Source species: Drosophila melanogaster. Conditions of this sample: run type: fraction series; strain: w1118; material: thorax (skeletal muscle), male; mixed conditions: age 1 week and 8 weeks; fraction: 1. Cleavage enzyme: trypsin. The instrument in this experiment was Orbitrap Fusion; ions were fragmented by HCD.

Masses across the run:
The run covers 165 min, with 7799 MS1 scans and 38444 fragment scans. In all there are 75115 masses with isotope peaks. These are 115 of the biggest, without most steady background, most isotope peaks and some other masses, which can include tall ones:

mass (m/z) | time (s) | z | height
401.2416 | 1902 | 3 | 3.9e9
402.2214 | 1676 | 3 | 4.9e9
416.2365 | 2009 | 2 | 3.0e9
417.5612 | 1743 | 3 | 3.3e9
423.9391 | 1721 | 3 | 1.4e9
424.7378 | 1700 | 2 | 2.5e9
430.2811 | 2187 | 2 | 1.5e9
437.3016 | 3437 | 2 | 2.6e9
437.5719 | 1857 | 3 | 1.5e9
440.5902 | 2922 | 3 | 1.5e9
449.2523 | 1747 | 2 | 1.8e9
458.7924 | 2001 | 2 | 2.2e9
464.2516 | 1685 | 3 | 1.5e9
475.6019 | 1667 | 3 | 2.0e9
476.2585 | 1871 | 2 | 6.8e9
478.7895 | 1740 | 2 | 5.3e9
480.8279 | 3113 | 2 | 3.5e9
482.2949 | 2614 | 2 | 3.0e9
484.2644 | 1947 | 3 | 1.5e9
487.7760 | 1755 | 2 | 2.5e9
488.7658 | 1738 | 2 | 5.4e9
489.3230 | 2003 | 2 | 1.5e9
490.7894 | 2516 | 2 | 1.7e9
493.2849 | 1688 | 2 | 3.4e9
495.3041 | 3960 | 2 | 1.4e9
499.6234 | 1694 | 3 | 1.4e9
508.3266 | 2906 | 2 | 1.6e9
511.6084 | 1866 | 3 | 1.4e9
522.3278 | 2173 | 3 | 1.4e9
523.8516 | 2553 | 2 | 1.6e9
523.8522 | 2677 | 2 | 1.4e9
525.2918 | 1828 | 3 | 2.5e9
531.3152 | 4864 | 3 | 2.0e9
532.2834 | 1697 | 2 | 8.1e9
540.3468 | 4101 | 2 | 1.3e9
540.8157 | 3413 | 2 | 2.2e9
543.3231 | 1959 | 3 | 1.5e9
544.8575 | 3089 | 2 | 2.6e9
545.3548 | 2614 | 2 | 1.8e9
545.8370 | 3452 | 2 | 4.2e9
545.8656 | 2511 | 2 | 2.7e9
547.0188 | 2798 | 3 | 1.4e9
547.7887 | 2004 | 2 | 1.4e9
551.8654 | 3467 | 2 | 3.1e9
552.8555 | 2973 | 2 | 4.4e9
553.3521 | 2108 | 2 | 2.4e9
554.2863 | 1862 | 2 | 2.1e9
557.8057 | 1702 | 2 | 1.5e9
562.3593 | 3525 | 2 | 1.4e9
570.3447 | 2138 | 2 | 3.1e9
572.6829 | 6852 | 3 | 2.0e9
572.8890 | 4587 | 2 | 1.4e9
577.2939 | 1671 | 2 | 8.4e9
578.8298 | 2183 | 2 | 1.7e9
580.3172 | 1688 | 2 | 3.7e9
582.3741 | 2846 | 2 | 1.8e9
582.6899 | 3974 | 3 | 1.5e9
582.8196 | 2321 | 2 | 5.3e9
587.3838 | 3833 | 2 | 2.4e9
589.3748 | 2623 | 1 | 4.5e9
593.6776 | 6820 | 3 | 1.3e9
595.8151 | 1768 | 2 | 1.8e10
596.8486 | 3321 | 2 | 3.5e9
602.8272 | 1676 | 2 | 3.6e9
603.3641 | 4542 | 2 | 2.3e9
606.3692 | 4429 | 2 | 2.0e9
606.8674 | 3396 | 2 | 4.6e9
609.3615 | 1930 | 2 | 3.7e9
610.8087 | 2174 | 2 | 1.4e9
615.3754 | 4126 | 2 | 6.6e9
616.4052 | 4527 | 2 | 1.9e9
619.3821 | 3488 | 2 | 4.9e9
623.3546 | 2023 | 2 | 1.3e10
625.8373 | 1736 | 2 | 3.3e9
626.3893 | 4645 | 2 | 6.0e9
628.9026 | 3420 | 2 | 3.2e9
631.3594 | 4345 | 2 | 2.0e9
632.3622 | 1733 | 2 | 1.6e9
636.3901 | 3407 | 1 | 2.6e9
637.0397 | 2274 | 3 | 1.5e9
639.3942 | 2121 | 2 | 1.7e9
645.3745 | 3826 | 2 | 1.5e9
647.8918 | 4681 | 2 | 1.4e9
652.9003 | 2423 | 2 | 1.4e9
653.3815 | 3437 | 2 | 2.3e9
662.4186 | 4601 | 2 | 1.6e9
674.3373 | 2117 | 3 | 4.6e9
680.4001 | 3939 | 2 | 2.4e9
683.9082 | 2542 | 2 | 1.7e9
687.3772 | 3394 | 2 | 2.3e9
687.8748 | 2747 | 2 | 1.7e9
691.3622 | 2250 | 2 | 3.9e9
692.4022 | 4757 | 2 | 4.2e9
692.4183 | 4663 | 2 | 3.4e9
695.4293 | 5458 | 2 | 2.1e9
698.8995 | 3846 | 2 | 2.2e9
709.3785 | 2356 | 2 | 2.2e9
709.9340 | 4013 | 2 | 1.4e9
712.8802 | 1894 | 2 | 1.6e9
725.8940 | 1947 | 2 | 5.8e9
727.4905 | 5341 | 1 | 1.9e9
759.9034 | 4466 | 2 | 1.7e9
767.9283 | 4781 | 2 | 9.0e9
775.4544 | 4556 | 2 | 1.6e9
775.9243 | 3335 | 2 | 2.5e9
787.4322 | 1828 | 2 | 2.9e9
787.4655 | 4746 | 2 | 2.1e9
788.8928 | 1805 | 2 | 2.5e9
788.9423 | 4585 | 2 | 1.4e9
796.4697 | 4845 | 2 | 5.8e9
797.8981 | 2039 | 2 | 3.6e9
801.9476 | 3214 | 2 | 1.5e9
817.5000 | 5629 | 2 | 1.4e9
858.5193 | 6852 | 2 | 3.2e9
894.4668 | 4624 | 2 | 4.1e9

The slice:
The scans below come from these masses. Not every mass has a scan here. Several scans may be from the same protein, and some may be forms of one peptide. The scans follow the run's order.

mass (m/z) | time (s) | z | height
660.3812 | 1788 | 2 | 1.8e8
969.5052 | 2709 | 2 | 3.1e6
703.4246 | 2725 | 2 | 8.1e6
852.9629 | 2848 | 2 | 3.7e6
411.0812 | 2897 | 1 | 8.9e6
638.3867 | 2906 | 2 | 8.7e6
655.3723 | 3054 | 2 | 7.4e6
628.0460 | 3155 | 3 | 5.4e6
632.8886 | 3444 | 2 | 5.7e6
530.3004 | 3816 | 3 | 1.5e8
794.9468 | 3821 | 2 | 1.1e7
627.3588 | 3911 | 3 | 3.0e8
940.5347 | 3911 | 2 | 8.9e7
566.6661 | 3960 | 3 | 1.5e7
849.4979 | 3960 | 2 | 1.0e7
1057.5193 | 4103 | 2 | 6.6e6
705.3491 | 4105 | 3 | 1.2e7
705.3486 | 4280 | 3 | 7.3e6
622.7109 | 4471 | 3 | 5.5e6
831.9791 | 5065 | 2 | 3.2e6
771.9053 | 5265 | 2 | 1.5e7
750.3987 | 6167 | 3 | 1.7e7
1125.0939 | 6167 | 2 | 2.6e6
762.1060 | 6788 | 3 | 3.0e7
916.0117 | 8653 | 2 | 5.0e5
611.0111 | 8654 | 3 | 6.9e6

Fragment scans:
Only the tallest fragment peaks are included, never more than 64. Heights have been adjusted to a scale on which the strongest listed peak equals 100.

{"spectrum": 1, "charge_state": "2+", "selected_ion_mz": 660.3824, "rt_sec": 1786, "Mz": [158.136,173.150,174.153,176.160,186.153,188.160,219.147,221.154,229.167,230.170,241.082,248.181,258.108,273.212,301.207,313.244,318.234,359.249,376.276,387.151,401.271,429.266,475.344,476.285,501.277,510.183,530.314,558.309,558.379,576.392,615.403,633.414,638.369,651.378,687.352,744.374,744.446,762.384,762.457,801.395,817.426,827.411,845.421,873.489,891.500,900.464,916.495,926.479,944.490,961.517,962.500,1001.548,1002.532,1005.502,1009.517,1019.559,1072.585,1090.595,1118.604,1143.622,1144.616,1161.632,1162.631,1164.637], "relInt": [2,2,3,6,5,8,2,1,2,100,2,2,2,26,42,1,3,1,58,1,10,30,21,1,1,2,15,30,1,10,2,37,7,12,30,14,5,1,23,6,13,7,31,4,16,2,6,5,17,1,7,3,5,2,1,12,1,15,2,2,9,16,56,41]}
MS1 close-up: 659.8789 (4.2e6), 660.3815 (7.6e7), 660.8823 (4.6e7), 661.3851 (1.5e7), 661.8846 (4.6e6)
Rank 1: [TMT6plex]-AQEEGTVK[TMT6plex]
Confidence: 99%
Protein: Cuticular protein 47Ef, isoform C (Cpr47Ef, A1Z8H7)
Ions assigned: 376.276 -> y1+, 475.344 -> y2+, 576.392 -> y3+, 633.414 -> y4+, 762.457 -> y5+, 891.500 -> y6+, 1019.559 -> y7+, 301.207 -> b1+, 429.266 -> b2+, 558.309 -> b3+, 687.352 -> b4+, 744.374 -> b5+, 845.421 -> b6+, 944.490 -> b7+, 359.249 -> y1-NH3+, 558.379 -> y3-H2O+, 615.403 -> y4-H2O+, 744.446 -> y5-H2O+, 873.489 -> y6-H2O+, 1001.548 -> y7-H2O+, 1002.532 -> y7-NH3+, 501.277 -> y7-H2O++, 827.411 -> b6-H2O+, 926.479 -> b7-H2O+, 273.212 -> a1+, 401.271 -> a2+, 530.314 -> a3+, 817.426 -> a6+, 916.495 -> a7+, 651.378 -> prec-H2O++, 258.108 -> int(QE), 387.151 -> int(QEE), 230.170 -> whole tag

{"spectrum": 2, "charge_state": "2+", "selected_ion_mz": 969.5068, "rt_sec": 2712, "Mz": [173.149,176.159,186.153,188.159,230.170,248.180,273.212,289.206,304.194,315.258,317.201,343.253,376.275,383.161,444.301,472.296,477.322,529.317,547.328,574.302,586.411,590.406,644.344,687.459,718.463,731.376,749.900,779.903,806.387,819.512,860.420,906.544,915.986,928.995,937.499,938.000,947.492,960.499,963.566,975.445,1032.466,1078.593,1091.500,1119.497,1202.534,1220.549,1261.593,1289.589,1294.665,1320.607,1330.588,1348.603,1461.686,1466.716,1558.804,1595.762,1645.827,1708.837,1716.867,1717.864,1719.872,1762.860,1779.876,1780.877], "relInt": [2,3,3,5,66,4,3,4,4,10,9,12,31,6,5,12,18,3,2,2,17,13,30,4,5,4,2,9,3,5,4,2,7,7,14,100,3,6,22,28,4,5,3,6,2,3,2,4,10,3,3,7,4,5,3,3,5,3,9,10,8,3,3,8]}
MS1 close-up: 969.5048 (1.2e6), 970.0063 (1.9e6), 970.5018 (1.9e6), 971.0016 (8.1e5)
Rank 1: [TMT6plex]-LEGDSEDGSTQLTK[TMT6plex]
Confidence: 99%
Protein: Calcium-dependent secretion activator (Cadps, Q9NHE5)
Ions assigned: 376.275 -> y1+, 477.322 -> y2+, 590.406 -> y3+, 718.463 -> y4+, 819.512 -> y5+, 906.544 -> y6+, 963.566 -> y7+, 1078.593 -> y8+, 1294.665 -> y10+, 1466.716 -> y12+, 1595.762 -> y13+, 343.253 -> b1+, 472.296 -> b2+, 529.317 -> b3+, 644.344 -> b4+, 731.376 -> b5+, 860.420 -> b6+, 975.445 -> b7+, 1032.466 -> b8+, 1119.497 -> b9+, 1220.549 -> b10+, 1348.603 -> b11+, 1461.686 -> b12+, 1202.534 -> b10-H2O+, 1330.588 -> b11-H2O+, 315.258 -> a1+, 444.301 -> a2+, 1091.500 -> a9+, 1320.607 -> a11+, 960.499 -> prec-H2O++, 230.170 -> whole tag

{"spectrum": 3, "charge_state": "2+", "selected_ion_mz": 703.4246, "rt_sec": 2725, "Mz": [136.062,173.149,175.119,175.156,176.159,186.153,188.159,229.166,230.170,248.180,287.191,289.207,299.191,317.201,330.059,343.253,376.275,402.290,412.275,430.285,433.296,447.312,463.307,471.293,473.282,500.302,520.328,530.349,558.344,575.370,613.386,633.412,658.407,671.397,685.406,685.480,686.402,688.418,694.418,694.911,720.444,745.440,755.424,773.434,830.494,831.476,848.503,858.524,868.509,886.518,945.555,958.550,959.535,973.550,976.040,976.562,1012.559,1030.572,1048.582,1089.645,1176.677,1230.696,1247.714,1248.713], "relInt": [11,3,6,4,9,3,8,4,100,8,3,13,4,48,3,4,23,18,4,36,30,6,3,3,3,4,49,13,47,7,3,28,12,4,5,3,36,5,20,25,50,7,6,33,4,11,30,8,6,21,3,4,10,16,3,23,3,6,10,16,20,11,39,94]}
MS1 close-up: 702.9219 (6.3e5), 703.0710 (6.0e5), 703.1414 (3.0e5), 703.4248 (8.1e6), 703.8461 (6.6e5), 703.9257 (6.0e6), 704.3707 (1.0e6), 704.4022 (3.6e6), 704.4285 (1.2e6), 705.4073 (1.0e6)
Rank 1: [TMT6plex]-SLQQSLSGK[TMT6plex]
Confidence: 99%
Protein: FI01422p (Spn43Ab, A1Z6V5)
Ions assigned: 376.275 -> y1+, 433.296 -> y2+, 520.328 -> y3+, 633.412 -> y4+, 720.444 -> y5+, 848.503 -> y6+, 976.562 -> y7+, 1089.645 -> y8+, 317.201 -> b1+, 430.285 -> b2+, 558.344 -> b3+, 686.402 -> b4+, 773.434 -> b5+, 886.518 -> b6+, 973.550 -> b7+, 1030.572 -> b8+, 830.494 -> y6-H2O+, 831.476 -> y6-NH3+, 958.550 -> y7-H2O+, 959.535 -> y7-NH3+, 412.275 -> b2-H2O+, 755.424 -> b5-H2O+, 868.509 -> b6-H2O+, 1012.559 -> b8-H2O+, 289.207 -> a1+, 402.290 -> a2+, 530.349 -> a3+, 658.407 -> a4+, 745.440 -> a5+, 858.524 -> a6+, 945.555 -> a7+, 694.418 -> prec-H2O++, 694.911 -> prec-NH3++, 230.170 -> whole tag

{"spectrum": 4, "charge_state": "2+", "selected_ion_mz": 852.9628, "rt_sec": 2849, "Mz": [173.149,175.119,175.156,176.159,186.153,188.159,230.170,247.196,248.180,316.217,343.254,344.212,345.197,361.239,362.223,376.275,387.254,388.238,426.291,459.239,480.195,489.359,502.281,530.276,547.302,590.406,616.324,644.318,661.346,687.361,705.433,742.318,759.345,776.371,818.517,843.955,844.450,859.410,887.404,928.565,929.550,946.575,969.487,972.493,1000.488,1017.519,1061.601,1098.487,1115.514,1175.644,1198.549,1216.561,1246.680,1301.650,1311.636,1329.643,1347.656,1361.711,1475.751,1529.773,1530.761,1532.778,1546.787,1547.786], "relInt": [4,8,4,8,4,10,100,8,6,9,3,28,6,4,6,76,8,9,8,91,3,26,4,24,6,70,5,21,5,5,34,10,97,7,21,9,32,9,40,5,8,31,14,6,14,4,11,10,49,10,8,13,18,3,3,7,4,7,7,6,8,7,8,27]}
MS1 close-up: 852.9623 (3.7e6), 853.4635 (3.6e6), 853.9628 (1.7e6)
Rank 1: [TMT6plex]-NDANDQLDTLK[TMT6plex]
Confidence: 99%
Protein: MIP14235p (CG34284-RA, F2FB69)
Ions assigned: 376.275 -> y1+, 489.359 -> y2+, 590.406 -> y3+, 705.433 -> y4+, 818.517 -> y5+, 946.575 -> y6+, 1061.601 -> y7+, 1175.644 -> y8+, 1246.680 -> y9+, 1361.711 -> y10+, 344.212 -> b1+, 459.239 -> b2+, 530.276 -> b3+, 644.318 -> b4+, 759.345 -> b5+, 887.404 -> b6+, 1000.488 -> b7+, 1115.514 -> b8+, 1216.561 -> b9+, 1329.643 -> b10+, 928.565 -> y6-H2O+, 929.550 -> y6-NH3+, 742.318 -> b5-NH3+, 1098.487 -> b8-NH3+, 1198.549 -> b9-H2O+, 1311.636 -> b10-H2O+, 316.217 -> a1+, 502.281 -> a3+, 616.324 -> a4+, 859.410 -> a6+, 972.493 -> a7+, 1301.650 -> a10+, 843.955 -> prec-H2O++, 844.450 -> prec-NH3++, 230.170 -> whole tag

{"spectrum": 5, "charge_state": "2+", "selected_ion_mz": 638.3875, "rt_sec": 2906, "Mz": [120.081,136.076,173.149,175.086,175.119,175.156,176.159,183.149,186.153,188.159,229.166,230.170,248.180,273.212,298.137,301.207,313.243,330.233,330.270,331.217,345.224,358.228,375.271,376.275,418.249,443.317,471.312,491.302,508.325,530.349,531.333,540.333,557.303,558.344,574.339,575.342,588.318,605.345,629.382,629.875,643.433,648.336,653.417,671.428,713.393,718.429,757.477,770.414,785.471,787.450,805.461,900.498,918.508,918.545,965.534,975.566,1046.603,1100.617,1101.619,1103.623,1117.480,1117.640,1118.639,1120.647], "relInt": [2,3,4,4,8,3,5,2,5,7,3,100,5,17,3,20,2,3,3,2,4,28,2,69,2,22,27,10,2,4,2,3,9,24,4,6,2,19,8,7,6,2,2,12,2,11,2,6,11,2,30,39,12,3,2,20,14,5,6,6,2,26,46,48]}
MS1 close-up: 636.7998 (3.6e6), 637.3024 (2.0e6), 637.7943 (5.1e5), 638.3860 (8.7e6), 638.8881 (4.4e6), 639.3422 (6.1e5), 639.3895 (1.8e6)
Rank 1: [TMT6plex]-AGISLNDK[TMT6plex]
Confidence: 99%
Protein: Glyceraldehyde-3-phosphate dehydrogenase 1 (Gapdh1, P07486) (or a close relative)
Ions assigned: 376.275 -> y1+, 491.302 -> y2+, 605.345 -> y3+, 718.429 -> y4+, 805.461 -> y5+, 918.545 -> y6+, 975.566 -> y7+, 301.207 -> b1+, 358.228 -> b2+, 471.312 -> b3+, 558.344 -> b4+, 671.428 -> b5+, 785.471 -> b6+, 900.498 -> b7+, 588.318 -> y3-NH3+, 787.450 -> y5-H2O+, 540.333 -> b4-H2O+, 653.417 -> b5-H2O+, 273.212 -> a1+, 330.233 -> a2+, 443.317 -> a3+, 530.349 -> a4+, 643.433 -> a5+, 757.477 -> a6+, 629.382 -> prec-H2O++, 629.875 -> prec-NH3++, 230.170 -> whole tag

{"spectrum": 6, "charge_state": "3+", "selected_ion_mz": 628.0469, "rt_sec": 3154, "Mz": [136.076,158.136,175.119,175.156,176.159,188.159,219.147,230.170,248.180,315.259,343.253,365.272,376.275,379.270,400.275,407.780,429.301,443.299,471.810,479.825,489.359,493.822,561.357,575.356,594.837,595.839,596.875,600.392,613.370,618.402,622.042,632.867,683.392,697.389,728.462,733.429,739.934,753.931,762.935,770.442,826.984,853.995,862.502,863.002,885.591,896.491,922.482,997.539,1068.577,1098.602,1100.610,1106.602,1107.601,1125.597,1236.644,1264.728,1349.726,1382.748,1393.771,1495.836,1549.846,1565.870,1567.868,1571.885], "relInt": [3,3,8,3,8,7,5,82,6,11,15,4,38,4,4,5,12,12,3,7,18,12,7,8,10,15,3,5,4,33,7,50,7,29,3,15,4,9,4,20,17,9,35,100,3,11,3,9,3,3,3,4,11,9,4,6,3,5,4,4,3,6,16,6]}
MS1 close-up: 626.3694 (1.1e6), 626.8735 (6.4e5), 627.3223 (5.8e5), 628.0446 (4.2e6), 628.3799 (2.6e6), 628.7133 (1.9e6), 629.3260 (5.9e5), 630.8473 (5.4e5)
Rank 1: [TMT6plex]-LGK[TMT6plex]GATYDEIK[TMT6plex]
Confidence: 99%
Protein: Glyceraldehyde-3-phosphate dehydrogenase 1 (Gapdh1, P07486)
Ions assigned: 376.275 -> y1+, 489.359 -> y2+, 618.402 -> y3+, 733.429 -> y4+, 896.491 -> y5+, 997.539 -> y6+, 1068.577 -> y7+, 1125.597 -> y8+, 770.442 -> y10++, 343.253 -> b1+, 400.275 -> b2+, 379.270 -> b3++, 407.780 -> b4++, 885.591 -> b5+, 443.299 -> b5++, 493.822 -> b6++, 575.356 -> b7++, 1264.728 -> b8+, 632.867 -> b8++, 1393.771 -> b9+, 697.389 -> b9++, 753.931 -> b10++, 600.392 -> y3-H2O+, 315.259 -> a1+, 622.042 -> prec-H2O+++, 136.076 -> imm(Y), 230.170 -> whole tag

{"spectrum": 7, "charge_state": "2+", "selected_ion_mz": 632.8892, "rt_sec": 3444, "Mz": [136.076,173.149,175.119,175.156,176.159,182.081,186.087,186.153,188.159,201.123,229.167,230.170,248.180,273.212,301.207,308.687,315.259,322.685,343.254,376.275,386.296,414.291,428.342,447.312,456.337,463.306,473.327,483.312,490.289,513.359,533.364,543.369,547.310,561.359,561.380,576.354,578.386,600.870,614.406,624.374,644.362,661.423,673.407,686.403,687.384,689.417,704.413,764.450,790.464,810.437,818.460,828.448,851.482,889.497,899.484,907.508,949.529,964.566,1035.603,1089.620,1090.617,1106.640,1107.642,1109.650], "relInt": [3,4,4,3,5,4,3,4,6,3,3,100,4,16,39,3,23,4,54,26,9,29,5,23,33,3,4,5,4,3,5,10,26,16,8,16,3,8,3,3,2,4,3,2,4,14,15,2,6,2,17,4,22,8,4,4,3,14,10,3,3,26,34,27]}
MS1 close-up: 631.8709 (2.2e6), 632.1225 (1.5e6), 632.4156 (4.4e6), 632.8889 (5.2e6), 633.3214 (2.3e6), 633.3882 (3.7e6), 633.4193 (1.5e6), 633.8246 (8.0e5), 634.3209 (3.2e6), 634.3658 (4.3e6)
Rank 1: [TMT6plex]-ALFQEAK[TMT6plex]
Confidence: 99%
Protein: Ribokinase (Dmel\CG13369, O77425)
Ions assigned: 376.275 -> y1+, 447.312 -> y2+, 576.354 -> y3+, 704.413 -> y4+, 851.482 -> y5+, 964.566 -> y6+, 301.207 -> b1+, 414.291 -> b2+, 561.359 -> b3+, 689.417 -> b4+, 818.460 -> b5+, 889.497 -> b6+, 686.403 -> y4-H2O+, 687.384 -> y4-NH3+, 273.212 -> a1+, 386.296 -> a2+, 533.364 -> a3+, 661.423 -> a4+, 790.464 -> a5+, 624.374 -> prec-NH3++, 230.170 -> whole tag

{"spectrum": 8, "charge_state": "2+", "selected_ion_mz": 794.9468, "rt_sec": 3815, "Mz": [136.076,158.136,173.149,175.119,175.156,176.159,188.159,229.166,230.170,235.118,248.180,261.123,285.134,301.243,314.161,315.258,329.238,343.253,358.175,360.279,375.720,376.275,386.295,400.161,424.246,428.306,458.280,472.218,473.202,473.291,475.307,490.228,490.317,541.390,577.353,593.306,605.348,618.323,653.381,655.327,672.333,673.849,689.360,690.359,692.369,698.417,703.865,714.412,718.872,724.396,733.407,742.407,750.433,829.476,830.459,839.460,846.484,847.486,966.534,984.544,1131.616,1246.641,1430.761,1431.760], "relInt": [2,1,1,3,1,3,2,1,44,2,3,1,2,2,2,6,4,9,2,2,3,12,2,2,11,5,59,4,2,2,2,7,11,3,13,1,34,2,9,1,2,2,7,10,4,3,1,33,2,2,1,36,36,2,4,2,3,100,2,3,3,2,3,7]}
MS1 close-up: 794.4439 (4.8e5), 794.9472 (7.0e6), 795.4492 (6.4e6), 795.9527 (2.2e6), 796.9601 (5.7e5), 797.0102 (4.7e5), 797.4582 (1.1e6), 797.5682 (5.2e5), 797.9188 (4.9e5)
Rank 1: [TMT6plex]-LDFHPPYNK[TMT6plex]
Confidence: 99%
Protein: FI01422p (Spn43Ab, A1Z6V5)
Ions assigned: 376.275 -> y1+, 490.317 -> y2+, 653.381 -> y3+, 750.433 -> y4+, 375.720 -> y4++, 847.486 -> y5+, 424.246 -> y5++, 984.544 -> y6+, 1131.616 -> y7+, 1246.641 -> y8+, 343.253 -> b1+, 458.280 -> b2+, 605.348 -> b3+, 742.407 -> b4+, 839.460 -> b5+, 473.291 -> y2-NH3+, 733.407 -> y4-NH3+, 830.459 -> y5-NH3+, 724.396 -> b4-H2O+, 315.258 -> a1+, 577.353 -> a3+, 714.412 -> a4+, 235.118 -> int(HP), 261.123 -> int(PY), 285.134 -> int(FH), 358.175 -> int(PPY), 400.161 -> int(DFH), 472.218 -> int(PPYN), 136.076 -> imm(Y), 230.170 -> whole tag

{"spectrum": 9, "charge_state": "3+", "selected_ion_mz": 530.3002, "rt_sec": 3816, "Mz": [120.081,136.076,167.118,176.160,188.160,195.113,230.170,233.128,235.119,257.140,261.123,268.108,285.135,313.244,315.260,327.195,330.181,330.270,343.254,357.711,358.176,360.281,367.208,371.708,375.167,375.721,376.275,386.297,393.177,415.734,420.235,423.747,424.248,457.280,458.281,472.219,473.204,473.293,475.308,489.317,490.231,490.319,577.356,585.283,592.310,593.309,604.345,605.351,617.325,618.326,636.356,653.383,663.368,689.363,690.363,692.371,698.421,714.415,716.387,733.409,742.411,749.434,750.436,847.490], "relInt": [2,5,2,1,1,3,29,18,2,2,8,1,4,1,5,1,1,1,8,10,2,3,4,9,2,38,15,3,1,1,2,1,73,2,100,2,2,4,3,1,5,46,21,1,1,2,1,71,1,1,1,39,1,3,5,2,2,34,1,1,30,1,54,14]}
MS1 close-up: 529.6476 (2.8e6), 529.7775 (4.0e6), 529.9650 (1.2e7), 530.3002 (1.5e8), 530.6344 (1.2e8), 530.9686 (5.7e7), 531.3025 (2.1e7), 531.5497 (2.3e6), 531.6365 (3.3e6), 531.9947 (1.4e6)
Same neutral mass as scan 8, at another charge and at about the same time. The peaks in common include scan 8's b4+, y1+, y2+, y3+, y4+, y4++, y5+ and y5++.
Rank 1: [TMT6plex]-LDFHPPYNK[TMT6plex]
Confidence: 99%
Protein: FI01422p (Spn43Ab, A1Z6V5)
Ions assigned: 376.275 -> y1+, 490.319 -> y2+, 653.383 -> y3+, 327.195 -> y3++, 750.436 -> y4+, 375.721 -> y4++, 847.490 -> y5+, 424.248 -> y5++, 343.254 -> b1+, 458.281 -> b2+, 605.351 -> b3+, 742.411 -> b4+, 371.708 -> b4++, 420.235 -> b5++, 473.293 -> y2-NH3+, 636.356 -> y3-NH3+, 733.409 -> y4-NH3+, 367.208 -> y4-NH3++, 415.734 -> y5-NH3++, 315.260 -> a1+, 577.356 -> a3+, 714.415 -> a4+, 167.118 -> int(PP-CO), 195.113 -> int(PP), 233.128 -> int(PY-CO), 235.119 -> int(HP), 257.140 -> int(FH-CO), 261.123 -> int(PY), 285.135 -> int(FH), 358.176 -> int(PPY), 375.167 -> int(PYN), 472.219 -> int(PPYN), 120.081 -> imm(F), 136.076 -> imm(Y), 230.170 -> whole tag

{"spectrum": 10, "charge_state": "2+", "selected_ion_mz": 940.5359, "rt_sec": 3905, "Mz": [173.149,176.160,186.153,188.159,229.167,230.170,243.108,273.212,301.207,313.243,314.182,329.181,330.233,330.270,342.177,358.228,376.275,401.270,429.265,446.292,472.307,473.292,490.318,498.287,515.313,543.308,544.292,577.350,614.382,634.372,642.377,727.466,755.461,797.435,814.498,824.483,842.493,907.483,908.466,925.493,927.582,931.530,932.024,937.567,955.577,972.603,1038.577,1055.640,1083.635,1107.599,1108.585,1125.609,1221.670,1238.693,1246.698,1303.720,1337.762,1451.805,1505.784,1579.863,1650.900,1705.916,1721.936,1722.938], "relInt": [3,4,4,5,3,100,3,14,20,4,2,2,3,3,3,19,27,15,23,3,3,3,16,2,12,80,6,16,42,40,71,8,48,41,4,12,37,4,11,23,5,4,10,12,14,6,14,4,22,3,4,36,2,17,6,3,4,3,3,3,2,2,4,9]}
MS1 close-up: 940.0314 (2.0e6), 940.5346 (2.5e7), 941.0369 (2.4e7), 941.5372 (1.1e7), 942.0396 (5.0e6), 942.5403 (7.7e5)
Rank 1: [TMT6plex]-AGANVISLQYGSNK[TMT6plex]
Confidence: 99%
Protein: Transgelin (Chd64, Q9VZI1)
Ions assigned: 376.275 -> y1+, 490.318 -> y2+, 577.350 -> y3+, 634.372 -> y4+, 797.435 -> y5+, 925.493 -> y6+, 1038.577 -> y7+, 1125.609 -> y8+, 1238.693 -> y9+, 1337.762 -> y10+, 1451.805 -> y11+, 1579.863 -> y13+, 301.207 -> b1+, 358.228 -> b2+, 429.265 -> b3+, 543.308 -> b4+, 642.377 -> b5+, 755.461 -> b6+, 842.493 -> b7+, 955.577 -> b8+, 1083.635 -> b9+, 1246.698 -> b10+, 1303.720 -> b11+, 472.307 -> y2-H2O+, 473.292 -> y2-NH3+, 907.483 -> y6-H2O+, 908.466 -> y6-NH3+, 1107.599 -> y8-H2O+, 1108.585 -> y8-NH3+, 1221.670 -> y9-NH3+, 824.483 -> b7-H2O+, 937.567 -> b8-H2O+, 273.212 -> a1+, 330.233 -> a2+, 401.270 -> a3+, 515.313 -> a4+, 614.382 -> a5+, 727.466 -> a6+, 814.498 -> a7+, 927.582 -> a8+, 1055.640 -> a9+, 931.530 -> prec-H2O++, 932.024 -> prec-NH3++, 243.108 -> int(GAN), 329.181 -> int(SLQ), 342.177 -> int(GANV), 230.170 -> whole tag

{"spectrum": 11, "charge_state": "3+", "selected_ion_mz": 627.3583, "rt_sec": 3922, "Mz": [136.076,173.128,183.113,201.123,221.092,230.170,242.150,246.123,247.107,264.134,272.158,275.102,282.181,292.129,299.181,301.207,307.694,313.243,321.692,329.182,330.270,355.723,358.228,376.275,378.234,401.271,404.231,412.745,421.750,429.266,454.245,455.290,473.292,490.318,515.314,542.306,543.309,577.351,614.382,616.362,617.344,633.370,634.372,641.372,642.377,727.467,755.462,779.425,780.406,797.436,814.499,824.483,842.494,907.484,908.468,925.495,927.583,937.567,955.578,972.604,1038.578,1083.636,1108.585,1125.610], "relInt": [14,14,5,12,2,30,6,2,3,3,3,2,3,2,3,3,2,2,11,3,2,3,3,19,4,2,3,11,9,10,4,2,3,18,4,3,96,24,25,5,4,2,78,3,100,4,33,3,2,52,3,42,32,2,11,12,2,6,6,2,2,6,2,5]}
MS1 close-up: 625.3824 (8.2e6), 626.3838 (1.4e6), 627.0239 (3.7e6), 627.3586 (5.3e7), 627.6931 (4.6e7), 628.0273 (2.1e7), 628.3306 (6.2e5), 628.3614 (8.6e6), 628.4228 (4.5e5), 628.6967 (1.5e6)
The same neutral mass as scan 10, at another charge and at about the same time. Recurring here: that scan's y1+, y2+, y3+, y4+, y5+, y6+, y7+ and y8+.
Rank 1: [TMT6plex]-AGANVISLQYGSNK[TMT6plex]
Confidence: 99%
Protein: Transgelin (Chd64, Q9VZI1)
Ions assigned: 376.275 -> y1+, 490.318 -> y2+, 577.351 -> y3+, 634.372 -> y4+, 797.436 -> y5+, 925.495 -> y6+, 1038.578 -> y7+, 1125.610 -> y8+, 301.207 -> b1+, 358.228 -> b2+, 429.266 -> b3+, 543.309 -> b4+, 642.377 -> b5+, 755.462 -> b6+, 842.494 -> b7+, 955.578 -> b8+, 1083.636 -> b9+, 473.292 -> y2-NH3+, 616.362 -> y4-H2O+, 617.344 -> y4-NH3+, 779.425 -> y5-H2O+, 780.406 -> y5-NH3+, 907.484 -> y6-H2O+, 908.468 -> y6-NH3+, 454.245 -> y6-H2O++, 1108.585 -> y8-NH3+, 824.483 -> b7-H2O+, 937.567 -> b8-H2O+, 401.271 -> a3+, 515.314 -> a4+, 614.382 -> a5+, 727.467 -> a6+, 814.499 -> a7+, 927.583 -> a8+, 173.128 -> int(IS-CO), 183.113 -> int(IS-H2O), 201.123 -> int(IS), 221.092 -> int(YG), 242.150 -> int(LQ), 264.134 -> int(QY-CO), 292.129 -> int(QY), 329.182 -> int(SLQ), 136.076 -> imm(Y), 230.170 -> whole tag

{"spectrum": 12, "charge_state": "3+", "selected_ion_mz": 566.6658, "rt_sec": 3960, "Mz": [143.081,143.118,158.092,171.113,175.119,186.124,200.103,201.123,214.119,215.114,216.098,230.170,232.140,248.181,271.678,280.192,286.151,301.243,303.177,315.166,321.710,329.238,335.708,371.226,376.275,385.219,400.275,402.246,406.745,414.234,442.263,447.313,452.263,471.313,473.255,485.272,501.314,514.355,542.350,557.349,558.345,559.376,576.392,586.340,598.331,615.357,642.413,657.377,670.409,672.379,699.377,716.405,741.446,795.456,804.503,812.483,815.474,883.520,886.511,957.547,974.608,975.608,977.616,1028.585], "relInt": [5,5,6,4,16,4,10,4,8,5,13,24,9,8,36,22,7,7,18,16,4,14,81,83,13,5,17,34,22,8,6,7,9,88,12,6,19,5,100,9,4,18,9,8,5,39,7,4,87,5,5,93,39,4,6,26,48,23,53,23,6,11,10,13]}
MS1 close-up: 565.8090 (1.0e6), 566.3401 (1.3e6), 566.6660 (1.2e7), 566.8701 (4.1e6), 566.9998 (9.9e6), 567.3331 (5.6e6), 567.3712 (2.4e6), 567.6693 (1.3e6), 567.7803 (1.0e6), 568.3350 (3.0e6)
Rank 1: [TMT6plex]-VAAAQAAAVTNVVAGR
Confidence: 99%
Protein: Calcium-dependent secretion activator (Cadps, Q9NHE5)
Ions assigned: 175.119 -> y1+, 232.140 -> y2+, 303.177 -> y3+, 402.246 -> y4+, 501.314 -> y5+, 615.357 -> y6+, 716.405 -> y7+, 815.474 -> y8+, 886.511 -> y9+, 957.547 -> y10+, 1028.585 -> y11+, 329.238 -> b1+, 400.275 -> b2+, 471.313 -> b3+, 542.350 -> b4+, 670.409 -> b5+, 741.446 -> b6+, 812.483 -> b7+, 883.520 -> b8+, 158.092 -> y1-NH3+, 215.114 -> y2-NH3+, 286.151 -> y3-NH3+, 385.219 -> y4-NH3+, 598.331 -> y6-NH3+, 699.377 -> y7-NH3+, 795.456 -> b7-NH3+, 301.243 -> a1+, 514.355 -> a4+, 642.413 -> a5+, 143.081 -> int(AA), 143.118 -> int(AV-CO), 171.113 -> int(AV), 186.124 -> int(NV-CO), 200.103 -> int(AQ), 201.123 -> int(VT), 214.119 -> int(NV), 216.098 -> int(TN), 315.166 -> int(VTN), 414.234 -> int(VTNV), 230.170 -> whole tag

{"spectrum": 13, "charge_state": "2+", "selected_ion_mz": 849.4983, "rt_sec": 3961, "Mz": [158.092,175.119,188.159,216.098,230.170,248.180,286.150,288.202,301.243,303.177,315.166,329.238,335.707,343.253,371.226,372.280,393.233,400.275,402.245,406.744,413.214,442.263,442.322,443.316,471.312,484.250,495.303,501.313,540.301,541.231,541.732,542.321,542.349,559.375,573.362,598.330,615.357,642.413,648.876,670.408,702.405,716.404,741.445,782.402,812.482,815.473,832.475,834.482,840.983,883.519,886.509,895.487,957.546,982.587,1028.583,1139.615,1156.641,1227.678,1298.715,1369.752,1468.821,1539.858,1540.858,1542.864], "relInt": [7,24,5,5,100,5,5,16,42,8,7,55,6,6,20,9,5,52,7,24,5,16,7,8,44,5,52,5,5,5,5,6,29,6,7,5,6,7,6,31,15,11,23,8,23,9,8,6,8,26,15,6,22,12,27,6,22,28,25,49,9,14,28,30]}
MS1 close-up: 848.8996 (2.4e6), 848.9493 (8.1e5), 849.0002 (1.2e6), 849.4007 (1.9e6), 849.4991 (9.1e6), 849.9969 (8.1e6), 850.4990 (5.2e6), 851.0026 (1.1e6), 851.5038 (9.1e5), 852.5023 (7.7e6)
The same neutral mass as scan 12, at another charge and at about the same time. Recurring here: that scan's y4+, y5+, y6+, y7+, y8+, y9+, y10+ and y11+.
Rank 1: [TMT6plex]-VAAAQAAAVTNVVAGR
Confidence: 99%
Protein: Calcium-dependent secretion activator (Cadps, Q9NHE5)
Ions assigned: 175.119 -> y1+, 303.177 -> y3+, 402.245 -> y4+, 501.313 -> y5+, 615.357 -> y6+, 716.404 -> y7+, 815.473 -> y8+, 886.509 -> y9+, 957.546 -> y10+, 1028.583 -> y11+, 1156.641 -> y12+, 1227.678 -> y13+, 1298.715 -> y14+, 1369.752 -> y15+, 329.238 -> b1+, 400.275 -> b2+, 471.312 -> b3+, 542.349 -> b4+, 670.408 -> b5+, 741.445 -> b6+, 812.482 -> b7+, 883.519 -> b8+, 982.587 -> b9+, 158.092 -> y1-NH3+, 286.150 -> y3-NH3+, 598.330 -> y6-NH3+, 1139.615 -> y12-NH3+, 301.243 -> a1+, 372.280 -> a2+, 443.316 -> a3+, 642.413 -> a5+, 840.983 -> prec-NH3++, 216.098 -> int(TN), 315.166 -> int(VTN), 230.170 -> whole tag

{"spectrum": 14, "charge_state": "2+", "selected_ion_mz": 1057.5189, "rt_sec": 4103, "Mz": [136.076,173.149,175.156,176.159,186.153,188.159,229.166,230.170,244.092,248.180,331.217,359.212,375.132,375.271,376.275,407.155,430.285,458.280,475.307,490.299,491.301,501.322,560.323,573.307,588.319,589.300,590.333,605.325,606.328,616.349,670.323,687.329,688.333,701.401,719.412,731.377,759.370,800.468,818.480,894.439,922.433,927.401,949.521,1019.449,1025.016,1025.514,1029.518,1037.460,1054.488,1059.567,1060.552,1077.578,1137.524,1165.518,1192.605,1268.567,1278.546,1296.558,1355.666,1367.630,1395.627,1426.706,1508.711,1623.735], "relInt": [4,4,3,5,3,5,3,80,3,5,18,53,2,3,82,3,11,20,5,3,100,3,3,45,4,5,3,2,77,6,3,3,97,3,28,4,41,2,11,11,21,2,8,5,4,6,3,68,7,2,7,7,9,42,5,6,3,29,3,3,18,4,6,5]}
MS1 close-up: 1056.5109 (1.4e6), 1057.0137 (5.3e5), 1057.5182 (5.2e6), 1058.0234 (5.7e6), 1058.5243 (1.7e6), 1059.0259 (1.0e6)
Rank 1: [TMT6plex]-EVDDAYDQMVIDDK[TMT6plex]
Confidence: 99%
Protein: Myosin regulatory light chain 2 (Mlc2, P18432)
Ions assigned: 376.275 -> y1+, 491.301 -> y2+, 606.328 -> y3+, 719.412 -> y4+, 818.480 -> y5+, 949.521 -> y6+, 1077.578 -> y7+, 1192.605 -> y8+, 1355.666 -> y9+, 1426.706 -> y10+, 359.212 -> b1+, 458.280 -> b2+, 573.307 -> b3+, 688.333 -> b4+, 759.370 -> b5+, 922.433 -> b6+, 1037.460 -> b7+, 1165.518 -> b8+, 1296.558 -> b9+, 1395.627 -> b10+, 1508.711 -> b11+, 1623.735 -> b12+, 588.319 -> y3-H2O+, 589.300 -> y3-NH3+, 701.401 -> y4-H2O+, 800.468 -> y5-H2O+, 1059.567 -> y7-H2O+, 1060.552 -> y7-NH3+, 670.323 -> b4-H2O+, 1019.449 -> b7-H2O+, 1278.546 -> b9-H2O+, 331.217 -> a1+, 430.285 -> a2+, 731.377 -> a5+, 894.439 -> a6+, 1137.524 -> a8+, 1268.567 -> a9+, 1367.630 -> a10+, 244.092 -> int(DQ), 375.132 -> int(DQM), 407.155 -> int(YDQ), 136.076 -> imm(Y), 230.170 -> whole tag

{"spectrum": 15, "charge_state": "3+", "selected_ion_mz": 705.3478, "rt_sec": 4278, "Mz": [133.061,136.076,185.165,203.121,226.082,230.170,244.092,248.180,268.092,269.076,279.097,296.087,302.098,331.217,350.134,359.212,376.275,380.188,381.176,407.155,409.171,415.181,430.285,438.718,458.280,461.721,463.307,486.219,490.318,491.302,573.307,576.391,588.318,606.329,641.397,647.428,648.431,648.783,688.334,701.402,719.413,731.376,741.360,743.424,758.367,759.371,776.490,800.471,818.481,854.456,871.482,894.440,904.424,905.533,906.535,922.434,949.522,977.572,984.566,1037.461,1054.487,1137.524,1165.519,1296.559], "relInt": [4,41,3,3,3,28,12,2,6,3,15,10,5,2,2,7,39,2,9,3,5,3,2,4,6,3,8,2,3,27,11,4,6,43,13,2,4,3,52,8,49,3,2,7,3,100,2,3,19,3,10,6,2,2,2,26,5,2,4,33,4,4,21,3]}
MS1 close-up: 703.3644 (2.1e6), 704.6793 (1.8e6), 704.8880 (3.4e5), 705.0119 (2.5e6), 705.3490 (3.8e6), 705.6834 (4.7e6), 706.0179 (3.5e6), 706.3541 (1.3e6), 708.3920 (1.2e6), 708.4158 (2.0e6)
Same neutral mass as scan 14, in a different charge state, but 3 min later. Recurring here: scan 14's b8+, b9+, y1+, y2+, y3+, y4+, y5+ and y6+.
Rank 1: [TMT6plex]-EVDDAYDQMVIDDK[TMT6plex]
Confidence: 99%
Protein: Myosin regulatory light chain 2 (Mlc2, P18432)
Ions assigned: 376.275 -> y1+, 491.302 -> y2+, 606.329 -> y3+, 719.413 -> y4+, 818.481 -> y5+, 949.522 -> y6+, 359.212 -> b1+, 458.280 -> b2+, 573.307 -> b3+, 688.334 -> b4+, 759.371 -> b5+, 922.434 -> b6+, 1037.461 -> b7+, 1165.519 -> b8+, 1296.559 -> b9+, 588.318 -> y3-H2O+, 701.402 -> y4-H2O+, 800.471 -> y5-H2O+, 741.360 -> b5-H2O+, 904.424 -> b6-H2O+, 331.217 -> a1+, 430.285 -> a2+, 731.376 -> a5+, 894.440 -> a6+, 1137.524 -> a8+, 244.092 -> int(DQ), 279.097 -> int(YD), 302.098 -> int(DDA), 350.134 -> int(DAY), 407.155 -> int(YDQ), 136.076 -> imm(Y), 230.170 -> whole tag

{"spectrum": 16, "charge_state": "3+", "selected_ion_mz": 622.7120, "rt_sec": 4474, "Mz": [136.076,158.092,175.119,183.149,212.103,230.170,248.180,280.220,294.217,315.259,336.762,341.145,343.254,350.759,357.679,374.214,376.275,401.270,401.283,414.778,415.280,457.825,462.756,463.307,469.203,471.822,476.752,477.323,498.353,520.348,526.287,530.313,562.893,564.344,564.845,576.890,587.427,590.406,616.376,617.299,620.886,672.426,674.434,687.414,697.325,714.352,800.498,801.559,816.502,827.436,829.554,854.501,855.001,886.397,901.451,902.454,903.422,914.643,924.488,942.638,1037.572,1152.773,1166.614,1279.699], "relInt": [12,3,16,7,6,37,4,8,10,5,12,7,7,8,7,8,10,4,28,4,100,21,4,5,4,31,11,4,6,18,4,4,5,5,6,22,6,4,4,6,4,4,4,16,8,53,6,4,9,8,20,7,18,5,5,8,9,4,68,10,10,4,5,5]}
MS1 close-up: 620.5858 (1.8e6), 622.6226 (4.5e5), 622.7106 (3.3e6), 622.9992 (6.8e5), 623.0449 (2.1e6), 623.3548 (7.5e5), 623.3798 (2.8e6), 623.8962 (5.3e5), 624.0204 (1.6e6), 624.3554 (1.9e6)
Rank 1: [TMT6plex]-K[TMT6plex]IEIPLPNEQAR
Confidence: 99%
Protein: LP16188p (Rpt4-RA, C1C3F8)
Ions assigned: 175.119 -> y1+, 374.214 -> y3+, 617.299 -> y5+, 714.352 -> y6+, 357.679 -> y6++, 827.436 -> y7+, 924.488 -> y8+, 1037.572 -> y9+, 1166.614 -> y10+, 1279.699 -> y11+, 587.427 -> b1+, 294.217 -> b1++, 350.759 -> b2++, 829.554 -> b3+, 415.280 -> b3++, 942.638 -> b4+, 471.822 -> b4++, 520.348 -> b5++, 1152.773 -> b6+, 576.890 -> b6++, 158.092 -> y1-NH3+, 697.325 -> y6-NH3+, 463.307 -> b4-NH3++, 801.559 -> a3+, 914.643 -> a4+, 212.103 -> int(PN), 341.145 -> int(PNE), 469.203 -> int(PNEQ), 230.170 -> whole tag

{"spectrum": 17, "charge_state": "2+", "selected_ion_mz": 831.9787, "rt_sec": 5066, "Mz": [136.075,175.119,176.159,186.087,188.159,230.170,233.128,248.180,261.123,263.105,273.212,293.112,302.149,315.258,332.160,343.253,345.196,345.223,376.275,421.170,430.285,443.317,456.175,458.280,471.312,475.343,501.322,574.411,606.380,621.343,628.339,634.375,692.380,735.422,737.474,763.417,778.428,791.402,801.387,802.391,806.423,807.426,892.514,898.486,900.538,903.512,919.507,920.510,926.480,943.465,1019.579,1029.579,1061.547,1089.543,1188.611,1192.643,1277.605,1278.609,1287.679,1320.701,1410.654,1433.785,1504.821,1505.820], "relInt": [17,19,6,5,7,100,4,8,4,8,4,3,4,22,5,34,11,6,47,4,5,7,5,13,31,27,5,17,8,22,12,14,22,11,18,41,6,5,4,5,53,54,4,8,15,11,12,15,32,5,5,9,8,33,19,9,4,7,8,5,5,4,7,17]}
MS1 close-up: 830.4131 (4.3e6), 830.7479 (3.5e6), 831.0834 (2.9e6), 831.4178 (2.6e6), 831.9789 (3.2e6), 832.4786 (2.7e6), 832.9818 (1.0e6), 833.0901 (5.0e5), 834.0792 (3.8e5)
Rank 1: [TMT6plex]-LQYEYYVVK[TMT6plex]
Confidence: 99%
Protein: Torso-like protein (tsl, P40689)
Ions assigned: 376.275 -> y1+, 475.343 -> y2+, 574.411 -> y3+, 737.474 -> y4+, 900.538 -> y5+, 1029.579 -> y6+, 1192.643 -> y7+, 1320.701 -> y8+, 343.253 -> b1+, 471.312 -> b2+, 634.375 -> b3+, 763.417 -> b4+, 926.480 -> b5+, 1089.543 -> b6+, 1188.611 -> b7+, 1287.679 -> b8+, 315.258 -> a1+, 443.317 -> a2+, 606.380 -> a3+, 735.422 -> a4+, 898.486 -> a5+, 1061.547 -> a6+, 293.112 -> int(YE), 421.170 -> int(QYE), 456.175 -> int(YEY), 136.075 -> imm(Y), 230.170 -> whole tag

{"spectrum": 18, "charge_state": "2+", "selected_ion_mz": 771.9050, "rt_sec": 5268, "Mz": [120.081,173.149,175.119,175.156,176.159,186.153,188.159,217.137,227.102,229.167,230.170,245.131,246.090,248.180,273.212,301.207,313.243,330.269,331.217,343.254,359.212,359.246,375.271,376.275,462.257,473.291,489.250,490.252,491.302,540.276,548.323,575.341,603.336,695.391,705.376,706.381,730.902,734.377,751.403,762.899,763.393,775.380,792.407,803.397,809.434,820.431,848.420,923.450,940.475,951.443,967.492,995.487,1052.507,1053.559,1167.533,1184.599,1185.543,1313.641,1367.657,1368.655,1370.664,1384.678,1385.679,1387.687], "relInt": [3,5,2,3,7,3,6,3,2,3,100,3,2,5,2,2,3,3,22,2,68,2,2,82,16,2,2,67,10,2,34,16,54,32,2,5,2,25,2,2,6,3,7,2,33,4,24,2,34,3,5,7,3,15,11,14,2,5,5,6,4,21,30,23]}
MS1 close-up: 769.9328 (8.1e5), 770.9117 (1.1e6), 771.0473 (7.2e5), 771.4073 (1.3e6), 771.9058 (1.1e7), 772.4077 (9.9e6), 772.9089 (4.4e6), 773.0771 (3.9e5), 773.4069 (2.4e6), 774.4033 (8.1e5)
Rank 1: [TMT6plex]-EMLMNFGDK[TMT6plex]
Confidence: 99%
Protein: Myosin regulatory light chain 2 (Mlc2, P18432)
Ions assigned: 376.275 -> y1+, 491.302 -> y2+, 548.323 -> y3+, 695.391 -> y4+, 809.434 -> y5+, 940.475 -> y6+, 1053.559 -> y7+, 1184.599 -> y8+, 359.212 -> b1+, 490.252 -> b2+, 603.336 -> b3+, 734.377 -> b4+, 848.420 -> b5+, 995.487 -> b6+, 1052.507 -> b7+, 1167.533 -> b8+, 359.246 -> y1-NH3+, 473.291 -> y2-H2O+, 792.407 -> y5-NH3+, 923.450 -> y6-NH3+, 331.217 -> a1+, 462.257 -> a2+, 575.341 -> a3+, 706.381 -> a4+, 967.492 -> a6+, 762.899 -> prec-H2O++, 763.393 -> prec-NH3++, 217.137 -> int(ML-CO), 245.131 -> int(ML), 246.090 -> int(MN), 120.081 -> imm(F), 230.170 -> whole tag

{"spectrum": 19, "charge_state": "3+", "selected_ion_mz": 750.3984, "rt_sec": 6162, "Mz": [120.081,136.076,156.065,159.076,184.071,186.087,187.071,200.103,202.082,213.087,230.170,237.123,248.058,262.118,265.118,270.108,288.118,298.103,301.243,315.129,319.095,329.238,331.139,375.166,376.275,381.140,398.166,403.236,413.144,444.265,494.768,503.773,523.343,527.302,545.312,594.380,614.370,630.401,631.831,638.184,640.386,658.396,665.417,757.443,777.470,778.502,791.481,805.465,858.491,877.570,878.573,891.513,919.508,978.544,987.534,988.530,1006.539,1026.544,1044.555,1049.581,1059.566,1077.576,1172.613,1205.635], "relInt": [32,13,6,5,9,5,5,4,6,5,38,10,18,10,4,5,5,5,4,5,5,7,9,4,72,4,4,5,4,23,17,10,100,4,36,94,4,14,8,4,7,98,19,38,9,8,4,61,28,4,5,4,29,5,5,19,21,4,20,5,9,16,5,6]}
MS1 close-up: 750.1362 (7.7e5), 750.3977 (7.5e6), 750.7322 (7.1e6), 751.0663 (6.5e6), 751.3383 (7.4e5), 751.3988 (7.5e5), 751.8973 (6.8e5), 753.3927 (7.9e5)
Rank 1: [TMT6plex]-VDTLFNSAQGETYAFK[TMT6plex]
Confidence: 99%
Protein: FI01410p (Mmp1-RC, B5X0I8)
Ions assigned: 376.275 -> y1+, 523.343 -> y2+, 594.380 -> y3+, 757.443 -> y4+, 858.491 -> y5+, 987.534 -> y6+, 1044.555 -> y7+, 1172.613 -> y8+, 329.238 -> b1+, 444.265 -> b2+, 545.312 -> b3+, 658.396 -> b4+, 805.465 -> b5+, 919.508 -> b6+, 1006.539 -> b7+, 1077.576 -> b8+, 1205.635 -> b9+, 1026.544 -> y7-H2O+, 527.302 -> b3-H2O+, 640.386 -> b4-H2O+, 988.530 -> b7-H2O+, 1059.566 -> b8-H2O+, 301.243 -> a1+, 630.401 -> a4+, 777.470 -> a5+, 891.513 -> a6+, 978.544 -> a7+, 1049.581 -> a8+, 159.076 -> int(SA), 184.071 -> int(NS-H2O), 186.087 -> int(QG), 187.071 -> int(GE), 200.103 -> int(AQ), 202.082 -> int(NS), 237.123 -> int(TY-CO), 262.118 -> int(FN), 265.118 -> int(TY), 270.108 -> int(GET-H2O), 288.118 -> int(GET), 315.129 -> int(QGE), 120.081 -> imm(F), 136.076 -> imm(Y), 230.170 -> whole tag

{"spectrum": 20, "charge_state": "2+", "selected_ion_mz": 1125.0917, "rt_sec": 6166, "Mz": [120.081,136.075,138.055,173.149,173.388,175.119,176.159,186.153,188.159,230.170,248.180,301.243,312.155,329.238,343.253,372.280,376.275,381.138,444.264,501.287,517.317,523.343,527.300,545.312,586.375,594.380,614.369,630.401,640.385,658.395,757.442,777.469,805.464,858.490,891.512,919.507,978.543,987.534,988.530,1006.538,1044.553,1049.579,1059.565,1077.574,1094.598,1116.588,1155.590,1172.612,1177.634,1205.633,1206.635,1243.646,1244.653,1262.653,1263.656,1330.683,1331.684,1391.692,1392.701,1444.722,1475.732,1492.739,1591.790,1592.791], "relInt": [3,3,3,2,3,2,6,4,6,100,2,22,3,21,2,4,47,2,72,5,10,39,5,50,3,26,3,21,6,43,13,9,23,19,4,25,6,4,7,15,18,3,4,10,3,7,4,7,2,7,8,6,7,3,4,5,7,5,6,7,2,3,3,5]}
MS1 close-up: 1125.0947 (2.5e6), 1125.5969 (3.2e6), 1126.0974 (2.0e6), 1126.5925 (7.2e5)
The same neutral mass as scan 19, at another charge and at about the same time. Shared peaks include scan 19's y1+, y2+, y3+, y4+, y5+, y6+, y7+ and y8+.
Rank 1: [TMT6plex]-VDTLFNSAQGETYAFK[TMT6plex]
Confidence: 99%
Protein: FI01410p (Mmp1-RC, B5X0I8)
Ions assigned: 376.275 -> y1+, 523.343 -> y2+, 594.380 -> y3+, 757.442 -> y4+, 858.490 -> y5+, 987.534 -> y6+, 1044.553 -> y7+, 1172.612 -> y8+, 1243.646 -> y9+, 1330.683 -> y10+, 1444.722 -> y11+, 1591.790 -> y12+, 329.238 -> b1+, 444.264 -> b2+, 545.312 -> b3+, 658.395 -> b4+, 805.464 -> b5+, 919.507 -> b6+, 1006.538 -> b7+, 1077.574 -> b8+, 1205.633 -> b9+, 1262.653 -> b10+, 1391.692 -> b11+, 1492.739 -> b12+, 1155.590 -> y8-NH3+, 527.300 -> b3-H2O+, 640.385 -> b4-H2O+, 988.530 -> b7-H2O+, 1059.565 -> b8-H2O+, 1244.653 -> b10-H2O+, 301.243 -> a1+, 517.317 -> a3+, 630.401 -> a4+, 777.469 -> a5+, 891.512 -> a6+, 978.543 -> a7+, 1049.579 -> a8+, 1177.634 -> a9+, 1116.588 -> prec-NH3++, 120.081 -> imm(F), 136.075 -> imm(Y), 230.170 -> whole tag, 1206.635 -> b9+ isotope, 1263.656 -> b10+ isotope, 1331.684 -> y10+ isotope, 1392.701 -> b11+ isotope, 1592.791 -> y12+ isotope

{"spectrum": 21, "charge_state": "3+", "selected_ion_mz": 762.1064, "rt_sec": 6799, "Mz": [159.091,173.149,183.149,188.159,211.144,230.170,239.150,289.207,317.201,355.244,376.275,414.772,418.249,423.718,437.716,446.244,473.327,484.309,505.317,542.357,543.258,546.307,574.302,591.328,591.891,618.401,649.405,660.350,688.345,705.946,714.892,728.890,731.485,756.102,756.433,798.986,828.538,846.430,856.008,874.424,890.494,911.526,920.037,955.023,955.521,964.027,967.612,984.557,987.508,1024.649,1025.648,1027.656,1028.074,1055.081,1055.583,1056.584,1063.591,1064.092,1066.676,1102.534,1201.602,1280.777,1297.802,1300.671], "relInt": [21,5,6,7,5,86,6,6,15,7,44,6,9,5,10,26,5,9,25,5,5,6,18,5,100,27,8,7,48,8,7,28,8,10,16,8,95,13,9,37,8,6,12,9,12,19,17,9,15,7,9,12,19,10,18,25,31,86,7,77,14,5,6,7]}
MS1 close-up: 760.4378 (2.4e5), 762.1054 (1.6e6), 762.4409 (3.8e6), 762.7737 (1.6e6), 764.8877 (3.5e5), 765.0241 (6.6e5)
Rank 1: [TMT6plex]-SEQNWIDVVRPIIEK[TMT6plex]
Confidence: 99%
Protein: Ubiquitin carboxyl-terminal hydrolase (Uch-L5, Q9XZ61)
Ions assigned: 376.275 -> y1+, 505.317 -> y2+, 618.401 -> y3+, 731.485 -> y4+, 828.538 -> y5+, 414.772 -> y5++, 542.357 -> y7++, 591.891 -> y8++, 1297.802 -> y9+, 649.405 -> y9++, 705.946 -> y10++, 798.986 -> y11++, 856.008 -> y12++, 920.037 -> y13++, 984.557 -> y14++, 317.201 -> b1+, 446.244 -> b2+, 574.302 -> b3+, 688.345 -> b4+, 874.424 -> b5+, 987.508 -> b6+, 1102.534 -> b7+, 1201.602 -> b8+, 1300.671 -> b9+, 728.890 -> b10++, 890.494 -> b13++, 955.023 -> b14++, 967.612 -> y6-NH3+, 484.309 -> y6-NH3++, 1066.676 -> y7-NH3+, 1280.777 -> y9-NH3+, 911.526 -> y13-NH3++, 289.207 -> a1+, 418.249 -> a2+, 546.307 -> a3+, 660.350 -> a4+, 846.430 -> a5+, 756.102 -> prec-H2O+++, 756.433 -> prec-NH3+++, 183.149 -> int(PI-CO), 211.144 -> int(PI), 355.244 -> int(VVR), 159.091 -> imm(W), 230.170 -> whole tag, 955.521 -> b14++ isotope

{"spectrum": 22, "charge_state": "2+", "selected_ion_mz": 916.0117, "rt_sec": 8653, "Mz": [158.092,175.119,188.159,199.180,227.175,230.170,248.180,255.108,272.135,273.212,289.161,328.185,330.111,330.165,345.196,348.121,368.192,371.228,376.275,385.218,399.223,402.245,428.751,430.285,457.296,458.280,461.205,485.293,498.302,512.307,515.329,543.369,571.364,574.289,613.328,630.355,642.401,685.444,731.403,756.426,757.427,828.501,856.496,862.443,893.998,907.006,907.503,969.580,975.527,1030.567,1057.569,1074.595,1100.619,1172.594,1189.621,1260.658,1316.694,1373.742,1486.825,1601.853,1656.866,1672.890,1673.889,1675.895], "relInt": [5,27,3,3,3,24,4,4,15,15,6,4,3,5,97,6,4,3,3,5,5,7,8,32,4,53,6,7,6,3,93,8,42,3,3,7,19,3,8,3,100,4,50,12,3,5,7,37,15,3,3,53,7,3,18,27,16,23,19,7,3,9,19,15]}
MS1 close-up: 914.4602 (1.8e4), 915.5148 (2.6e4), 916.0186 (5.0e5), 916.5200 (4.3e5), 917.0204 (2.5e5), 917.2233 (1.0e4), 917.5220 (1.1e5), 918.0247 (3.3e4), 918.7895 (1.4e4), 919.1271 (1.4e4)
Rank 1: [TMT6plex]-DILADVLMTDLLNR
Confidence: 99%
Protein: Neuroendocrine protein 7B2 (7B2, Q59E04)
Ions assigned: 175.119 -> y1+, 289.161 -> y2+, 402.245 -> y3+, 515.329 -> y4+, 630.355 -> y5+, 731.403 -> y6+, 862.443 -> y7+, 975.527 -> y8+, 1074.595 -> y9+, 1189.621 -> y10+, 1260.658 -> y11+, 1373.742 -> y12+, 1486.825 -> y13+, 345.196 -> b1+, 458.280 -> b2+, 571.364 -> b3+, 642.401 -> b4+, 757.427 -> b5+, 856.496 -> b6+, 969.580 -> b7+, 1100.619 -> b8+, 1316.694 -> b10+, 158.092 -> y1-NH3+, 272.135 -> y2-NH3+, 385.218 -> y3-NH3+, 498.302 -> y4-NH3+, 613.328 -> y5-NH3+, 1057.569 -> y9-NH3+, 1172.594 -> y10-NH3+, 430.285 -> a2+, 543.369 -> a3+, 828.501 -> a6+, 907.006 -> prec-H2O++, 907.503 -> prec-NH3++, 199.180 -> int(IL-CO), 227.175 -> int(IL), 328.185 -> int(DVL), 330.111 -> int(MTD-H2O), 330.165 -> int(TDL), 348.121 -> int(MTD), 399.223 -> int(LADV), 461.205 -> int(LMTD), 230.170 -> whole tag

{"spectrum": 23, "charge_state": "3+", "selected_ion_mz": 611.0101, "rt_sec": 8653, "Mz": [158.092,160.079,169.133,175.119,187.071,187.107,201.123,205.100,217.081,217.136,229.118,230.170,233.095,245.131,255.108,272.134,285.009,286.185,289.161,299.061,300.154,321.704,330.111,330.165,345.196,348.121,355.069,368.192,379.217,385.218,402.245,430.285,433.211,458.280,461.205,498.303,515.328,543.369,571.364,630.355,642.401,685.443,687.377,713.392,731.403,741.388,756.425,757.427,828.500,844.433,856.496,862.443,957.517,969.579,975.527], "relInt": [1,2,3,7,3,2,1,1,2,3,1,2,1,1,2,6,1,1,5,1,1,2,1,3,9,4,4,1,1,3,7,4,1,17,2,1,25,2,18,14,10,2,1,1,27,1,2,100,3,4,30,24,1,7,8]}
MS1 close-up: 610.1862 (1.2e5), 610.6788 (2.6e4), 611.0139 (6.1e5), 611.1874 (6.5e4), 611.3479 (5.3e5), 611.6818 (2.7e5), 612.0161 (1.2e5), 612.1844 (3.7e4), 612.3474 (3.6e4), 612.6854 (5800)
Same neutral mass as scan 22, in a different charge state and at about the same time. The peaks in common include that scan's y1+, y2+, y3+, y4+, y5+, y6+, y7+ and y8+.
Rank 1: [TMT6plex]-DILADVLMTDLLNR
Confidence: 99%
Protein: Neuroendocrine protein 7B2 (7B2, Q59E04)
Ions assigned: 175.119 -> y1+, 289.161 -> y2+, 402.245 -> y3+, 515.328 -> y4+, 630.355 -> y5+, 731.403 -> y6+, 862.443 -> y7+, 975.527 -> y8+, 687.377 -> y12++, 345.196 -> b1+, 458.280 -> b2+, 571.364 -> b3+, 642.401 -> b4+, 757.427 -> b5+, 856.496 -> b6+, 969.579 -> b7+, 158.092 -> y1-NH3+, 272.134 -> y2-NH3+, 385.218 -> y3-NH3+, 498.303 -> y4-NH3+, 713.392 -> y6-H2O+, 844.433 -> y7-H2O+, 957.517 -> y8-H2O+, 430.285 -> a2+, 543.369 -> a3+, 828.500 -> a6+, 187.071 -> int(AD), 201.123 -> int(DL-CO), 205.100 -> int(MT-CO), 217.081 -> int(TD), 217.136 -> int(LM-CO), 229.118 -> int(DL), 233.095 -> int(MT), 245.131 -> int(LM), 300.154 -> int(LAD), 330.111 -> int(MTD-H2O), 330.165 -> int(TDL), 348.121 -> int(MTD), 461.205 -> int(LMTD), 230.170 -> whole tag

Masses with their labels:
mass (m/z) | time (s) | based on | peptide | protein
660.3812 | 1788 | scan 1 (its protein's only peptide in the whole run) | [TMT6plex]-AQEEGTVK[TMT6plex] | Cpr47Ef (rests on one peptide)
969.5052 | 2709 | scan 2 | [TMT6plex]-LEGDSEDGSTQLTK[TMT6plex] | Cadps
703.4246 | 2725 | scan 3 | [TMT6plex]-SLQQSLSGK[TMT6plex] | Spn43Ab
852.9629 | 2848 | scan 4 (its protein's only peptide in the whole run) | [TMT6plex]-NDANDQLDTLK[TMT6plex] | MIP14235p (F2FB69) (rests on one peptide)
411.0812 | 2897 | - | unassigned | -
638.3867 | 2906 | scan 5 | [TMT6plex]-AGISLNDK[TMT6plex] | Gapdh1 (or a close relative)
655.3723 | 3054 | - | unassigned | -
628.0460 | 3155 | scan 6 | [TMT6plex]-LGK[TMT6plex]GATYDEIK[TMT6plex] | Gapdh1
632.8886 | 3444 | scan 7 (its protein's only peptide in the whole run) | [TMT6plex]-ALFQEAK[TMT6plex] | Ribokinase (O77425) (rests on one peptide)
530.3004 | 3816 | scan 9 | [TMT6plex]-LDFHPPYNK[TMT6plex] | Spn43Ab
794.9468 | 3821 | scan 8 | [TMT6plex]-LDFHPPYNK[TMT6plex] | Spn43Ab
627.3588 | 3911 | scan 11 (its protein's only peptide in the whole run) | [TMT6plex]-AGANVISLQYGSNK[TMT6plex] | Chd64 (rests on one peptide)
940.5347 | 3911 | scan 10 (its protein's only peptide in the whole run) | [TMT6plex]-AGANVISLQYGSNK[TMT6plex] | Chd64 (rests on one peptide)
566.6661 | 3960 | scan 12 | [TMT6plex]-VAAAQAAAVTNVVAGR | Cadps
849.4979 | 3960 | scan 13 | [TMT6plex]-VAAAQAAAVTNVVAGR | Cadps
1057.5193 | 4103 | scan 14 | [TMT6plex]-EVDDAYDQMVIDDK[TMT6plex] | Mlc2
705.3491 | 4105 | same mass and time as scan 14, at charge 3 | [TMT6plex]-EVDDAYDQMVIDDK[TMT6plex] | Mlc2
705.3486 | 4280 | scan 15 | [TMT6plex]-EVDDAYDQMVIDDK[TMT6plex] | Mlc2
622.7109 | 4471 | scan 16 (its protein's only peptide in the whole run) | [TMT6plex]-K[TMT6plex]IEIPLPNEQAR | Rpt4-RA (rests on one peptide)
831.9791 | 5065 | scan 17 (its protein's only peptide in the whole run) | [TMT6plex]-LQYEYYVVK[TMT6plex] | tsl (rests on one peptide)
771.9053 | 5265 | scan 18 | [TMT6plex]-EMLMNFGDK[TMT6plex] | Mlc2
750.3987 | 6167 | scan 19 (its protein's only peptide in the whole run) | [TMT6plex]-VDTLFNSAQGETYAFK[TMT6plex] | Mmp1-RC (rests on one peptide)
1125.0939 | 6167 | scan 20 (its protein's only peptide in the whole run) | [TMT6plex]-VDTLFNSAQGETYAFK[TMT6plex] | Mmp1-RC (rests on one peptide)
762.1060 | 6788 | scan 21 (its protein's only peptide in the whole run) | [TMT6plex]-SEQNWIDVVRPIIEK[TMT6plex] | Uch-L5 (rests on one peptide)
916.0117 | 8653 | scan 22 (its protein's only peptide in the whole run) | [TMT6plex]-DILADVLMTDLLNR | 7B2 (rests on one peptide)
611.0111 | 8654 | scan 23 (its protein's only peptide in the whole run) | [TMT6plex]-DILADVLMTDLLNR | 7B2 (rests on one peptide)

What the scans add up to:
- Scans 2, 12 and 13: 2 peptides of Calcium-dependent secretion activator (Cadps, Q9NHE5). These scans cover residues 448-461 and 1410-1425 of its 1447 residues.
- Scans 3, 8 and 9: 2 peptides of FI01422p (Spn43Ab, A1Z6V5). These scans cover residues 139-147 and 262-270 of its 393 residues.
- Scans 5 and 6: 2 peptides of Glyceraldehyde-3-phosphate dehydrogenase 1 (Gapdh1, P07486). These scans cover residues 246-256 and 296-303 of its 332 residues. 1 of the peptides could also come from a close relative.
- Scans 14, 15 and 18: 2 peptides of Myosin regulatory light chain 2 (Mlc2, P18432). These scans cover residues 172-180 and 185-198 of its 222 residues.